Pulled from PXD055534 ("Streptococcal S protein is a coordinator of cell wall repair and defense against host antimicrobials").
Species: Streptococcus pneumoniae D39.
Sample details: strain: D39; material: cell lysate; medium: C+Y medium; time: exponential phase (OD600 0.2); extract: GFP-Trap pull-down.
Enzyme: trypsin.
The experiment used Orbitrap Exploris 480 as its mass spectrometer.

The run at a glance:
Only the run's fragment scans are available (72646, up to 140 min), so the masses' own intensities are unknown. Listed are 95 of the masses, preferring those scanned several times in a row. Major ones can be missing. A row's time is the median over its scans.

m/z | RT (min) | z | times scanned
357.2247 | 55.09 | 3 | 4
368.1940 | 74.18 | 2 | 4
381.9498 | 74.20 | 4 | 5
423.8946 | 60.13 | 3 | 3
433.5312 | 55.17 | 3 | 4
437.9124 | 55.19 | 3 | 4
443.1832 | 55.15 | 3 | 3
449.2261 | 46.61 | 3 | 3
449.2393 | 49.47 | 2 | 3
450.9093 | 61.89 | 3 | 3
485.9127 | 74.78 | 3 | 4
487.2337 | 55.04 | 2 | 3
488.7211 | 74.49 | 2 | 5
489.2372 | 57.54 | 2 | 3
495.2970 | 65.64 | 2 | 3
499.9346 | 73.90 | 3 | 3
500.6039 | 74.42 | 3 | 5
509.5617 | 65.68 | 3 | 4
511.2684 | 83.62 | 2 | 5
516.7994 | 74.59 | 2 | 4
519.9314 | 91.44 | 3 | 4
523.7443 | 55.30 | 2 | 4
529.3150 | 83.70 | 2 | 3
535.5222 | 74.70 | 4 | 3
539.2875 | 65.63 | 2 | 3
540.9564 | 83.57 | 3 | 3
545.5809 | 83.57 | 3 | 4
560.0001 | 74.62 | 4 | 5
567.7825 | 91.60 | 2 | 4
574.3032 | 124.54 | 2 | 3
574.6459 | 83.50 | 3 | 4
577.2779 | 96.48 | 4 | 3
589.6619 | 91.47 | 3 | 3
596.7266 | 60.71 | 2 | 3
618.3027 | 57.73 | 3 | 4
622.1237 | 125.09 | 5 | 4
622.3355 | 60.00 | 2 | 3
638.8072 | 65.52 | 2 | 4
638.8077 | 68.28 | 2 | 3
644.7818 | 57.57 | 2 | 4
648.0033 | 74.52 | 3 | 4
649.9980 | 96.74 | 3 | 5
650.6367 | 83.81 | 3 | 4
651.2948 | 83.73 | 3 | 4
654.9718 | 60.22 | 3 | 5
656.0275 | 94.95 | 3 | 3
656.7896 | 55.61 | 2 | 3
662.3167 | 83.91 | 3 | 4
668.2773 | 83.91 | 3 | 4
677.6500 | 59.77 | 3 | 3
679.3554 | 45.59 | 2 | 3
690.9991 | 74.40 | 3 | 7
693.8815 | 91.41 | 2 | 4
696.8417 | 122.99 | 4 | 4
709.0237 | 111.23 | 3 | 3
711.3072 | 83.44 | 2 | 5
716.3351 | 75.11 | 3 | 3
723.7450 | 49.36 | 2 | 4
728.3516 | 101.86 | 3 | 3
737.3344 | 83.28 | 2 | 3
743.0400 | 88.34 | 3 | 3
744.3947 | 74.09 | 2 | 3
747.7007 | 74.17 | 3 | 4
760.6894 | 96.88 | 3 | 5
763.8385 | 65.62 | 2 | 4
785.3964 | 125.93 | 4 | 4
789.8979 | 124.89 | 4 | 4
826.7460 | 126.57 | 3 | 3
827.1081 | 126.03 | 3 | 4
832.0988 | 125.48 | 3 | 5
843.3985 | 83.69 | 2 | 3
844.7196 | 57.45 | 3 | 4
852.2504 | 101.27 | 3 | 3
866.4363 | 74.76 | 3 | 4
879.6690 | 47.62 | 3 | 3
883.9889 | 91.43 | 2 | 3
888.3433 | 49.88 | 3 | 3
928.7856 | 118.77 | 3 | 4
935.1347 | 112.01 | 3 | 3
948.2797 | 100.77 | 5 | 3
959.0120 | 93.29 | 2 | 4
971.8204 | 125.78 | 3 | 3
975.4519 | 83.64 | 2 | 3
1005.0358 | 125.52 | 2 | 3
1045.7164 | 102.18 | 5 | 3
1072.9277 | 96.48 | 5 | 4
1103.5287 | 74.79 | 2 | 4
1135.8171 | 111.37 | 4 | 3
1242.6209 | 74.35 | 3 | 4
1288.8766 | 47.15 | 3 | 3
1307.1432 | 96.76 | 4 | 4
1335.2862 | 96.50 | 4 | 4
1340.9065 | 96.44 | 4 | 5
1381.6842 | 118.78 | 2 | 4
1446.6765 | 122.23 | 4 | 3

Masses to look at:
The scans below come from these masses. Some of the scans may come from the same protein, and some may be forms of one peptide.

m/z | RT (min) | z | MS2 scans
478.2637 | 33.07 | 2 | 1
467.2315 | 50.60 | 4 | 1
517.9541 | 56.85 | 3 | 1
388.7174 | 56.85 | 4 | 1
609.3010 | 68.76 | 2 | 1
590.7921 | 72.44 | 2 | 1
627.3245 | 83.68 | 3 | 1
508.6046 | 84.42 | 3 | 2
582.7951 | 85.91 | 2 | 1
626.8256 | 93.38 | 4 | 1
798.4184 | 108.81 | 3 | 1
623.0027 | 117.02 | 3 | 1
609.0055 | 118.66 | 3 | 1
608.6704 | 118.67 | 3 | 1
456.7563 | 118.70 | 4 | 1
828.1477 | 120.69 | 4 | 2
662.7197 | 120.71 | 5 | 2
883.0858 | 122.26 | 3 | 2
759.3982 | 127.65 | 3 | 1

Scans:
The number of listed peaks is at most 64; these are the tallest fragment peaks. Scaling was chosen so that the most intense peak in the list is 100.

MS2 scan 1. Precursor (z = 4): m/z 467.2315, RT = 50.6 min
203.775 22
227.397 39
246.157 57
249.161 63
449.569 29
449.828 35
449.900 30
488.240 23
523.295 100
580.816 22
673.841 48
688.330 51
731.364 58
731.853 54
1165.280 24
Proposed peptide: YIGADGEDHRPVMIHR
Assignment confidence: 0.90
Source protein: Threonine--tRNA ligase (thrS, Q04JD7)
Peak assignments:
* 523.295 = y8^2
* 580.816 = y9^2
* 673.841 = y11^2
* 449.569 = y11^3
* 731.364 = y12^2
* 249.161 = a2
* 449.900 = y11^3 isotope

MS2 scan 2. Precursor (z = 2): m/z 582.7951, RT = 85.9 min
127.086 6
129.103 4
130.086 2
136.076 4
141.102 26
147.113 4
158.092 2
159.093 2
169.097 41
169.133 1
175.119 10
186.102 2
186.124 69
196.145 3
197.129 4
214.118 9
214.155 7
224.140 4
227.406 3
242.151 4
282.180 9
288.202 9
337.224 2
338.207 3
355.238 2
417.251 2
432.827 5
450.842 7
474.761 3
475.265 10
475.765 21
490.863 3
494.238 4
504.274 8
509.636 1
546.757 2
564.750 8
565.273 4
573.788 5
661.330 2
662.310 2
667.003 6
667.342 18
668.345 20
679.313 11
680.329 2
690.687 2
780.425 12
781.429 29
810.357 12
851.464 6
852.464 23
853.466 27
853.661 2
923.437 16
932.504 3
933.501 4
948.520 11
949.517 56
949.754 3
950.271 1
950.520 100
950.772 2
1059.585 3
Proposed peptide: QLLMNAGFDR
Assignment confidence: 0.90
Source protein: Aspartate--tRNA ligase (aspS, Q04I59)
Peak assignments:
* 175.119 = y1
* 494.238 = y4
* 565.273 = y5
* 679.313 = y6
* 810.357 = y7
* 923.437 = y8
* 242.151 = b2
* 355.238 = b3
* 158.092 = y1-17
* 224.140 = b2-18
* 337.224 = b3-18
* 338.207 = b3-17
* 214.155 = a2
* 573.788 = prec-18^2

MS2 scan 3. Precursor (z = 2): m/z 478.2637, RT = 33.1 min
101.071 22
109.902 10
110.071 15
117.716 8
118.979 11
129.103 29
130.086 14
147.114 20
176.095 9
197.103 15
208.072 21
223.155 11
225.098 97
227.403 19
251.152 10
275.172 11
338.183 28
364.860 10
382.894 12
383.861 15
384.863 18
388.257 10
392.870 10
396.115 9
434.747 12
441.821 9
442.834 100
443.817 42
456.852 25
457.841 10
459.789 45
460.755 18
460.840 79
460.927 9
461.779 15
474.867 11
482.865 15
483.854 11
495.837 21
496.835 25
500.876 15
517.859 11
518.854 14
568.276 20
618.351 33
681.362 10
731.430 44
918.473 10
Proposed peptide: SHITELQK
Assignment confidence: 0.99
Source protein: Glycosyl hydrolase family 25 (SPD_0873, A0A0H2ZPV5)
Peak assignments:
* 147.114 = y1
* 275.172 = y2
* 388.257 = y3
* 618.351 = y5
* 731.430 = y6
* 434.747 = y7^2
* 225.098 = b2
* 338.183 = b3
* 568.276 = b5
* 681.362 = b6
* 129.103 = y1-18
* 130.086 = y1-17
* 197.103 = a2
* 101.071 = imm Q
* 110.071 = imm H

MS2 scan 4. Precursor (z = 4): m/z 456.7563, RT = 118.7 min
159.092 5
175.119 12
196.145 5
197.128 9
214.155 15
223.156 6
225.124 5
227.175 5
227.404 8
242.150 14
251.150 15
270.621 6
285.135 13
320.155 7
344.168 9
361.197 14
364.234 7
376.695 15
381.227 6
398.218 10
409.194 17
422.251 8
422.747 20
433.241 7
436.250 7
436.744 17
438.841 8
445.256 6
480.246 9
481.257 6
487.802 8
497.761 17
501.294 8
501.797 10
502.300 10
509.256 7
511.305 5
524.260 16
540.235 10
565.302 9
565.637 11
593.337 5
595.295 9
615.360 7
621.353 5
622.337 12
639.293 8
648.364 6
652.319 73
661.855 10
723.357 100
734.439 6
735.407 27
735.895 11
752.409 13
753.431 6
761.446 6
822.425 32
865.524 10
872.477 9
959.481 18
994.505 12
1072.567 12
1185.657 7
Proposed peptide: IQIFHLLHVAGAYWR
Assignment confidence: 0.99
Source protein: Threonine--tRNA ligase (thrS, Q04JD7)
Peak assignments:
* 175.119 = y1
* 361.197 = y2
* 524.260 = y3
* 595.295 = y4
* 652.319 = y5
* 723.357 = y6
* 822.425 = y7
* 959.481 = y8
* 480.246 = y8^2
* 1072.567 = y9
* 1185.657 = y10
* 661.855 = y11^2
* 242.150 = b2
* 502.300 = b4
* 865.524 = b7
* 501.797 = b8^2
* 615.360 = b11^2
* 344.168 = y2-17
* 225.124 = b2-17
* 621.353 = b5-18
* 622.337 = b5-17
* 734.439 = b6-18
* 214.155 = a2
* 223.156 = HL-28 internal
* 227.175 = LL internal
* 251.150 = HL internal
* 285.135 = FH internal
* 364.234 = HLL internal
* 398.218 = IFH internal
* 501.294 = HLLH internal
* 511.305 = IFHL internal
* 159.092 = imm W

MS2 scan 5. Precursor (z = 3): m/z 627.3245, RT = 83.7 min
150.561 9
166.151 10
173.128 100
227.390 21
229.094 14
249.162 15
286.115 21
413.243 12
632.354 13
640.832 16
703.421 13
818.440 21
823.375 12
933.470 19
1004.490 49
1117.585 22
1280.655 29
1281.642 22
Proposed peptide: SLNNGIYLADDADTLRK isolated at M+1
Assignment confidence: 0.90
Source protein: Tryptophan--tRNA ligase (trpS, P67595)
Peak assignments:
* 703.421 = y6
* 818.440 = y7
* 933.470 = y8
* 1117.585 = y10
* 1280.655 = y11
* 640.832 = y11^2
* 173.128 = a2
* 229.094 = NN internal
* 286.115 = NNG internal

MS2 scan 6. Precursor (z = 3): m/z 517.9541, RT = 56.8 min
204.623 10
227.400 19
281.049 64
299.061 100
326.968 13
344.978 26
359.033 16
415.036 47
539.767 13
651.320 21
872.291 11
Proposed peptide: VREEHIGQEITLK
Assignment confidence: 0.60
Source protein: Aspartate--tRNA ligase (aspS, Q04I59), if the peptide is right
Peak assignments:
* 651.320 = b5
* 539.767 = b9^2

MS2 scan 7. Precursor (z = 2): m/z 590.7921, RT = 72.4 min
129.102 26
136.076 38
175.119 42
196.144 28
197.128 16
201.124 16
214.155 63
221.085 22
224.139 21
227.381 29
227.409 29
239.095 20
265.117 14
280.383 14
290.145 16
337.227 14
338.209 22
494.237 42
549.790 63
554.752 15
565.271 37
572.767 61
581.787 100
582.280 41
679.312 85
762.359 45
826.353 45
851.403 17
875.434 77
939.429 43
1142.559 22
Compared with scan 2, the neutral mass is about 15.99 Da heavier. The peaks in common include scan 2's y1, y4, y5 and y6. Moved by the same mass: scan 2's y7 to 826.353, y8 to 939.429.
Proposed peptide: QLLM[Oxidation]NAGFDR
Assignment confidence: 0.99
Source protein: Aspartate--tRNA ligase (aspS, Q04I59)
Peak assignments:
* 175.119 = y1
* 290.145 = y2
* 494.237 = y4
* 565.271 = y5
* 679.312 = y6
* 826.353 = y7
* 939.429 = y8
* 875.434 = y8-64
* 224.139 = b2-18
* 337.227 = b3-18
* 338.209 = b3-17
* 214.155 = a2
* 581.787 = prec-18^2
* 582.280 = prec-17^2

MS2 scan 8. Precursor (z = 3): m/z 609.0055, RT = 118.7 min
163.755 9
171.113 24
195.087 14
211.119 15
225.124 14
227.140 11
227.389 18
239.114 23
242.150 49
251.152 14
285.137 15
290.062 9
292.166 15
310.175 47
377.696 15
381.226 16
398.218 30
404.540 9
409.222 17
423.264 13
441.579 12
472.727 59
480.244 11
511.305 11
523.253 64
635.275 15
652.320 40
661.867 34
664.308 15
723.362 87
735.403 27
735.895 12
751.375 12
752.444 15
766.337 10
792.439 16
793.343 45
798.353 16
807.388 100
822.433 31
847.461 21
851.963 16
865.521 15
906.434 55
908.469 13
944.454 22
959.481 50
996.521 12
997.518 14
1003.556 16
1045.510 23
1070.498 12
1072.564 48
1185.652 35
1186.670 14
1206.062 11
Proposed peptide: IQIFHLLHVAGAYWR isolated at M+1
Assignment confidence: 0.99
Source protein: Threonine--tRNA ligase (thrS, Q04JD7)
Peak assignments:
* 652.320 = y5
* 723.362 = y6
* 822.433 = y7
* 959.481 = y8
* 480.244 = y8^2
* 1072.564 = y9
* 1185.652 = y10
* 661.867 = y11^2
* 735.403 = y12^2
* 242.150 = b2
* 752.444 = b6
* 865.521 = b7
* 847.461 = y14-17^2
* 225.124 = b2-17
* 398.218 = IFH internal
* 511.305 = IFHL internal

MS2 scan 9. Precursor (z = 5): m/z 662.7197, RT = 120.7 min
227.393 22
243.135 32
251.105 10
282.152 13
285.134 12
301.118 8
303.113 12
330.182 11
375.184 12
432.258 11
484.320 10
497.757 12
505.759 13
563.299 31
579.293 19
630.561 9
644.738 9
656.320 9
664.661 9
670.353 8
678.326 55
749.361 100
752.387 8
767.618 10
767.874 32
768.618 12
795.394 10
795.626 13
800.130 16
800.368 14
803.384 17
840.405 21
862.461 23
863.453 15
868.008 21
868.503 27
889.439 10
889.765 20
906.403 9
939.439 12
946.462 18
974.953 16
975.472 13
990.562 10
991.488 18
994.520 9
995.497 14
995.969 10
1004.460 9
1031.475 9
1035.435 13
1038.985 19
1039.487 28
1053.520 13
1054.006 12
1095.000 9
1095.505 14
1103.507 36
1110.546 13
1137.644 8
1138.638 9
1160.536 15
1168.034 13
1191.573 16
Proposed peptide: IEGNMVFHYLDVFGRPEDAQEIADMKER
Assignment confidence: 0.90
Source protein: Tryptophan--tRNA ligase (trpS, P67595)
Peak assignments:
* 432.258 = y3
* 563.299 = y4
* 282.152 = y4^2
* 678.326 = y5
* 749.361 = y6
* 375.184 = y6^2
* 862.461 = y7
* 991.488 = y8
* 946.462 = y16^2
* 1191.573 = y20^2
* 840.405 = y21^3
* 889.439 = y22^3
* 243.135 = b2
* 803.384 = b14-17^2
* 301.118 = EGN internal
* 303.113 = GNM internal
* 889.765 = y22^3 isotope

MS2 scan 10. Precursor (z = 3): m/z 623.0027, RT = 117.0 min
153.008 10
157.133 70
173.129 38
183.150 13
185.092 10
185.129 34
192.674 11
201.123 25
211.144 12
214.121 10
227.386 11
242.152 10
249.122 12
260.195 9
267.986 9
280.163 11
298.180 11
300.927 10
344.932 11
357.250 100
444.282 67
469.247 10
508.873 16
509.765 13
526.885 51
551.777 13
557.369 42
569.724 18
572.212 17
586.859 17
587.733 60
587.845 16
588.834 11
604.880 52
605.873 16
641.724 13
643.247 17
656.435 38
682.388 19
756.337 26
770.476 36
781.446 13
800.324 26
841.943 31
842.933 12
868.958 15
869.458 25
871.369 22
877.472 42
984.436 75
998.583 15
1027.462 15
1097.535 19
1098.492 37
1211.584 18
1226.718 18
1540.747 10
Proposed peptide: IAGFDHDLDINVISPLK
Assignment confidence: 0.99
Source protein: Glycosyl hydrolase family 25 (SPD_0873, A0A0H2ZPV5)
Peak assignments:
* 260.195 = y2
* 357.250 = y3
* 444.282 = y4
* 557.369 = y5
* 656.435 = y6
* 770.476 = y7
* 998.583 = y9
* 1226.718 = y11
* 682.388 = y12^2
* 841.943 = y15^2
* 877.472 = y16^2
* 185.129 = b2
* 242.152 = b3
* 756.337 = b7
* 984.436 = b9
* 1097.535 = b10
* 1211.584 = b11
* 868.958 = y16-17^2
* 157.133 = a2
* 173.129 = IS-28 internal
* 183.150 = PL-28 internal
* 185.092 = SP internal
* 201.123 = IS internal
* 211.144 = PL internal
* 214.121 = NV internal
* 298.180 = ISP internal
* 869.458 = y16-17^2 isotope

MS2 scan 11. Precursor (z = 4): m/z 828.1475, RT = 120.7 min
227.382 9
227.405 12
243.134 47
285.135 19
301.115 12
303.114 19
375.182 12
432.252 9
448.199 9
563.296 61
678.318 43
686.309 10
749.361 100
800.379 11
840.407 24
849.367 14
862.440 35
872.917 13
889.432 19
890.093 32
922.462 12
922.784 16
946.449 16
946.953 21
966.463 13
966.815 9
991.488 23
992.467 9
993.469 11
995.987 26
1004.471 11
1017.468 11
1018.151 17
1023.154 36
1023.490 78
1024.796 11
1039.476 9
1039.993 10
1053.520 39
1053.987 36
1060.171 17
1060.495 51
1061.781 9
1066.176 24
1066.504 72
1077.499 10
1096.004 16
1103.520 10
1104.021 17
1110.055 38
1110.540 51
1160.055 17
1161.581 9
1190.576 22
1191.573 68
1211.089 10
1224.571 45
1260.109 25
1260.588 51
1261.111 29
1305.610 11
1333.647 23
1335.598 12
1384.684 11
Same neutral mass as scan 9, at another charge and at about the same time. The peaks in common include scan 9's y5, y6, y6^2, y8, y16^2, y20^2, y21^3 and y22^3.
Proposed peptide: IEGNMVFHYLDVFGRPEDAQEIADMKER
Assignment confidence: 0.99
Source protein: Tryptophan--tRNA ligase (trpS, P67595)
Peak assignments:
* 432.252 = y3
* 563.296 = y4
* 678.318 = y5
* 749.361 = y6
* 375.182 = y6^2
* 862.440 = y7
* 991.488 = y8
* 1190.576 = y10
* 1305.610 = y11
* 872.917 = y15^2
* 946.449 = y16^2
* 995.987 = y17^2
* 1053.520 = y18^2
* 1110.055 = y19^2
* 1191.573 = y20^2
* 1260.109 = y21^2
* 840.407 = y21^3
* 1333.647 = y22^2
* 889.432 = y22^3
* 922.462 = y23^3
* 1023.154 = y26^3
* 1066.176 = y27^3
* 243.134 = b2
* 1060.495 = b18^2
* 1096.004 = b19^2
* 1160.055 = b20^2
* 1224.571 = b21^2
* 285.135 = FH internal
* 301.115 = EGN internal
* 303.114 = GNM internal
* 448.199 = FHY internal
* 946.953 = y16^2 isotope
* 1023.490 = y26^3 isotope
* 1066.504 = y27^3 isotope

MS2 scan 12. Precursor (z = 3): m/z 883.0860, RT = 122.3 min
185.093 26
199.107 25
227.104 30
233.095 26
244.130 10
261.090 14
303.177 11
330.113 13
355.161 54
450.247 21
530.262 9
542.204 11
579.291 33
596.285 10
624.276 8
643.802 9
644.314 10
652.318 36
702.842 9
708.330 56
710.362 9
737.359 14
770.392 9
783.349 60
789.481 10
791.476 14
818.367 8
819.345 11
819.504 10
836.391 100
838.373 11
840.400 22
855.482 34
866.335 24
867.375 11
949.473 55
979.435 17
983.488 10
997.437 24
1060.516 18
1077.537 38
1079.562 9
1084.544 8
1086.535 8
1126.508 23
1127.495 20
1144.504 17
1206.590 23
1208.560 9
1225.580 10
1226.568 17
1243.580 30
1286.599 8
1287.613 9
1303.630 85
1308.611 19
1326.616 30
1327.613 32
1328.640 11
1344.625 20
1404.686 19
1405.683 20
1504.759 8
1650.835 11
Proposed peptide: EMSLNDGHLFVTPEQIQEEFQR
Assignment confidence: 0.99
Source protein: Threonine--tRNA ligase (thrS, Q04JD7)
Peak assignments:
* 303.177 = y2
* 450.247 = y3
* 579.291 = y4
* 708.330 = y5
* 836.391 = y6
* 949.473 = y7
* 1077.537 = y8
* 1206.590 = y9
* 1303.630 = y10
* 652.318 = y10^2
* 1404.686 = y11
* 702.842 = y11^2
* 1650.835 = y13
* 261.090 = b2
* 997.437 = b9
* 1144.504 = b10
* 1243.580 = b11
* 1344.625 = b12
* 818.367 = y6-18
* 1060.516 = y8-17
* 530.262 = y8-18^2
* 1286.599 = y10-17
* 643.802 = y10-17^2
* 330.113 = b3-18
* 866.335 = b8-18
* 979.435 = b9-18
* 1126.508 = b10-18
* 1127.495 = b10-17
* 1225.580 = b11-18
* 1226.568 = b11-17
* 1326.616 = b12-18
* 1327.613 = b12-17
* 233.095 = a2
* 199.107 = TP internal
* 227.104 = PE internal
* 355.161 = PEQ internal
* 1287.613 = y10-17 isotope
* 1405.683 = y11 isotope

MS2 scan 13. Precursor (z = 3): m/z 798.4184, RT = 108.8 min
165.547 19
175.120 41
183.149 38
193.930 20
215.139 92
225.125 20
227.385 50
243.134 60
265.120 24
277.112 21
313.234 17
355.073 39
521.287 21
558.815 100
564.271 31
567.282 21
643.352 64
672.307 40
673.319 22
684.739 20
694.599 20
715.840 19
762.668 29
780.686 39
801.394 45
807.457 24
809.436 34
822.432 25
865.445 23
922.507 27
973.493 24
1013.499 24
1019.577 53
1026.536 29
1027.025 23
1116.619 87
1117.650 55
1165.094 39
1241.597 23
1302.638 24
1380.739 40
Proposed peptide: ELVSGYQHVYTPPLASVELYK
Assignment confidence: 0.90
Source protein: Threonine--tRNA ligase (thrS, Q04JD7)
Peak assignments:
* 809.436 = y7
* 922.507 = y8
* 1019.577 = y9
* 1116.619 = y10
* 558.815 = y10^2
* 1380.739 = y12
* 1026.536 = y18^2
* 243.134 = b2
* 1013.499 = b9
* 225.125 = b2-18
* 215.139 = a2

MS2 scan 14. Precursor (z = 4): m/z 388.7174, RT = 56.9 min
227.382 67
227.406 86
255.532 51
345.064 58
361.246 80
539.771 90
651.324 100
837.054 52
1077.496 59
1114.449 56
Proposed peptide: VREEHIGQEITLK
Assignment confidence: 0.90
Source protein: Aspartate--tRNA ligase (aspS, Q04I59)
Peak assignments:
* 361.246 = y3
* 651.324 = b5
* 539.771 = b9^2

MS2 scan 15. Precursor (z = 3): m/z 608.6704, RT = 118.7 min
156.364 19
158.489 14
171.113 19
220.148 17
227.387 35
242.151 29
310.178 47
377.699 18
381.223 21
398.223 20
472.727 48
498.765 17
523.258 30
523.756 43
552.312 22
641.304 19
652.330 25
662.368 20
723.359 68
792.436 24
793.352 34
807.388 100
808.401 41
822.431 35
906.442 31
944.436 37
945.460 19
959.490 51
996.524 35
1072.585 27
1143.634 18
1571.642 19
The same neutral mass as scan 4, in a different charge state and at about the same time. Shared peaks include that scan's b2, y5, y6, y7, y8 and y9.
Proposed peptide: IQIFHLLHVAGAYWR
Assignment confidence: 0.90
Source protein: Threonine--tRNA ligase (thrS, Q04JD7)
Peak assignments:
* 652.330 = y5
* 723.359 = y6
* 822.431 = y7
* 959.490 = y8
* 1072.585 = y9
* 242.151 = b2
* 398.223 = IFH internal

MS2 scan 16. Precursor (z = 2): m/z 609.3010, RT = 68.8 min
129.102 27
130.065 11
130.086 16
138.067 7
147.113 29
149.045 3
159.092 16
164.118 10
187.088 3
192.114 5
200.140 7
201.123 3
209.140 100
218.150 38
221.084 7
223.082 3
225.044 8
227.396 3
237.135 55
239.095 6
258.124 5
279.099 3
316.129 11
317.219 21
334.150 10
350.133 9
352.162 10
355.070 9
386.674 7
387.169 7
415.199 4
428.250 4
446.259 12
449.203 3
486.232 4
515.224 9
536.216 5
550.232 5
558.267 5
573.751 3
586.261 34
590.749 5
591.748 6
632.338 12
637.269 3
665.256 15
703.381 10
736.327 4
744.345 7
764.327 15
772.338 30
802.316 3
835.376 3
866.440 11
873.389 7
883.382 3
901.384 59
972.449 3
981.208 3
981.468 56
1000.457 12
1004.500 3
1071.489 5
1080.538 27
Proposed peptide: HVDYAWEVAK
Assignment confidence: 0.99
Source protein: Threonine--tRNA ligase (thrS, Q04JD7)
Peak assignments:
* 147.113 = y1
* 218.150 = y2
* 317.219 = y3
* 446.259 = y4
* 632.338 = y5
* 703.381 = y6
* 866.440 = y7
* 981.468 = y8
* 1080.538 = y9
* 237.135 = b2
* 352.162 = b3
* 515.224 = b4
* 586.261 = b5
* 772.338 = b6
* 386.674 = b6^2
* 901.384 = b7
* 1000.457 = b8
* 1071.489 = b9
* 129.102 = y1-18
* 130.086 = y1-17
* 200.140 = y2-18
* 201.123 = y2-17
* 428.250 = y4-18
* 334.150 = b3-18
* 209.140 = a2
* 558.267 = a5
* 744.345 = a6
* 873.389 = a7
* 258.124 = AW internal
* 279.099 = DY internal
* 316.129 = WE internal
* 350.133 = DYA internal
* 387.169 = AWE internal
* 415.199 = WEV internal
* 449.203 = VDYA internal
* 486.232 = AWEV internal
* 536.216 = DYAW internal
* 550.232 = YAWE internal
* 159.092 = imm W

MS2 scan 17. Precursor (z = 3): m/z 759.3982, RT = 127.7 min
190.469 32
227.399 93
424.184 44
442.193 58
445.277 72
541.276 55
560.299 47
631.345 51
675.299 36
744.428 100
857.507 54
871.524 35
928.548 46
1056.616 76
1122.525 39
Proposed peptide: ETQTVSVDNFVQAILADIANK
Assignment confidence: 0.90
Source protein: Threonine--tRNA ligase (thrS, Q04JD7)
Peak assignments:
* 445.277 = y4
* 560.299 = y5
* 631.345 = y6
* 744.428 = y7
* 857.507 = y8
* 928.548 = y9
* 1056.616 = y10
* 442.193 = b4-18

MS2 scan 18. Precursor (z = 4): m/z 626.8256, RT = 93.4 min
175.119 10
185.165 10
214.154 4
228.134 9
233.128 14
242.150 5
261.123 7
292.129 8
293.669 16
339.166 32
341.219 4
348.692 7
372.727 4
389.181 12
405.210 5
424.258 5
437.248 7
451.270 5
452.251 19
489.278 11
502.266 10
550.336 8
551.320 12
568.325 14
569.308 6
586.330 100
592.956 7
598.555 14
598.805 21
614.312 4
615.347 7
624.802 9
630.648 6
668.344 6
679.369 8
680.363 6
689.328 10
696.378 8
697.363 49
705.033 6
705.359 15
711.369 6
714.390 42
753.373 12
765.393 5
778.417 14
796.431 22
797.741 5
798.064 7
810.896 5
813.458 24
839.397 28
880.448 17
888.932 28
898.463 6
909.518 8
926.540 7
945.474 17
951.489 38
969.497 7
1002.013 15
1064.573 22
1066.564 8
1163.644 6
Proposed peptide: IPYQLIVGDKEMEDETVNVRR
Assignment confidence: 0.99
Source protein: Threonine--tRNA ligase (thrS, Q04JD7)
Peak assignments:
* 175.119 = y1
* 372.727 = y6^2
* 437.248 = y7^2
* 624.802 = y10^2
* 689.328 = y11^2
* 753.373 = y12^2
* 810.896 = y13^2
* 839.397 = y14^2
* 888.932 = y15^2
* 592.956 = y15^3
* 945.474 = y16^2
* 630.648 = y16^3
* 1002.013 = y17^2
* 668.344 = y17^3
* 765.393 = y19^3
* 797.741 = y20^3
* 598.555 = y20^4
* 502.266 = b4
* 615.347 = b5
* 389.181 = PYQ internal
* 598.805 = y20^4 isotope

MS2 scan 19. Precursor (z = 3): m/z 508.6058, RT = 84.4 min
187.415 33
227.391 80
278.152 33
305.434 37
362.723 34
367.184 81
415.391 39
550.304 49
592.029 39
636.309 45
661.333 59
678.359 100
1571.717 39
Proposed peptide: ALHQGEPIQDFIR
Assignment confidence: 0.90
Source protein: Tryptophan synthase alpha chain (trpA, Q04IZ0)
Peak assignments:
* 550.304 = y4
* 678.359 = y5
* 636.309 = b6
* 367.184 = b7^2
* 661.333 = y5-17

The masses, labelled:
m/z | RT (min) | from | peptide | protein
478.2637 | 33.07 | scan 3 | SHITELQK | Glycosyl hydrolase family 25 (A0A0H2ZPV5)
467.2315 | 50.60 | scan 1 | YIGADGEDHRPVMIHR | thrS
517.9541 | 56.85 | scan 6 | VREEHIGQEITLK (uncertain) | aspS, if the peptide is right
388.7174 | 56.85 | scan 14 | VREEHIGQEITLK | aspS
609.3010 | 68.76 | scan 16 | HVDYAWEVAK | thrS
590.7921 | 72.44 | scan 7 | QLLM[Oxidation]NAGFDR | aspS
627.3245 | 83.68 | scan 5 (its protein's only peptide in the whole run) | SLNNGIYLADDADTLRK isolated at M+1 | trpS (rests on one peptide)
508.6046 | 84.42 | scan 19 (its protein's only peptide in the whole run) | ALHQGEPIQDFIR | trpA (rests on one peptide)
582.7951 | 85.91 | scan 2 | QLLMNAGFDR | aspS
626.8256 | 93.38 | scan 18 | IPYQLIVGDKEMEDETVNVRR | thrS
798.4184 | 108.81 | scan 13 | ELVSGYQHVYTPPLASVELYK | thrS
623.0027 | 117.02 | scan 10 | IAGFDHDLDINVISPLK | Glycosyl hydrolase family 25 (A0A0H2ZPV5)
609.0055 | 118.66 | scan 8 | IQIFHLLHVAGAYWR isolated at M+1 | thrS
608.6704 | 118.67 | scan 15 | IQIFHLLHVAGAYWR | thrS
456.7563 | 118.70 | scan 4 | IQIFHLLHVAGAYWR | thrS
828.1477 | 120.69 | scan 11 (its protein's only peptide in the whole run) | IEGNMVFHYLDVFGRPEDAQEIADMKER | trpS (rests on one peptide)
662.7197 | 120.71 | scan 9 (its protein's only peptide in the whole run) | IEGNMVFHYLDVFGRPEDAQEIADMKER | trpS (rests on one peptide)
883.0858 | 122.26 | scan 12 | EMSLNDGHLFVTPEQIQEEFQR | thrS
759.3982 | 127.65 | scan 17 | ETQTVSVDNFVQAILADIANK | thrS

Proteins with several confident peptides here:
- Scans 1, 4, 8, 12, 13, 15, 16, 17 and 18: 7 peptides of Threonine--tRNA ligase (thrS, Q04JD7). These scans cover residues 192-206, 285-305, 380-401, 503-518, 558-567, 597-617 and 622-642 of its 647 residues.
- Scans 2, 7 and 14: 2 peptides of Aspartate--tRNA ligase (aspS, Q04I59). These scans cover residues 10-22 and 202-211 of its 587 residues. Scan 6 may belong here too.
- Scans 3 and 10: 2 peptides of Glycosyl hydrolase family 25 (SPD_0873, A0A0H2ZPV5). These scans cover residues 106-113 and 237-253 of its 266 residues.
- Scans 5, 9 and 11: 2 peptides of Tryptophan--tRNA ligase (trpS, P67595). These scans cover residues 206-222 and 242-269 of its 341 residues.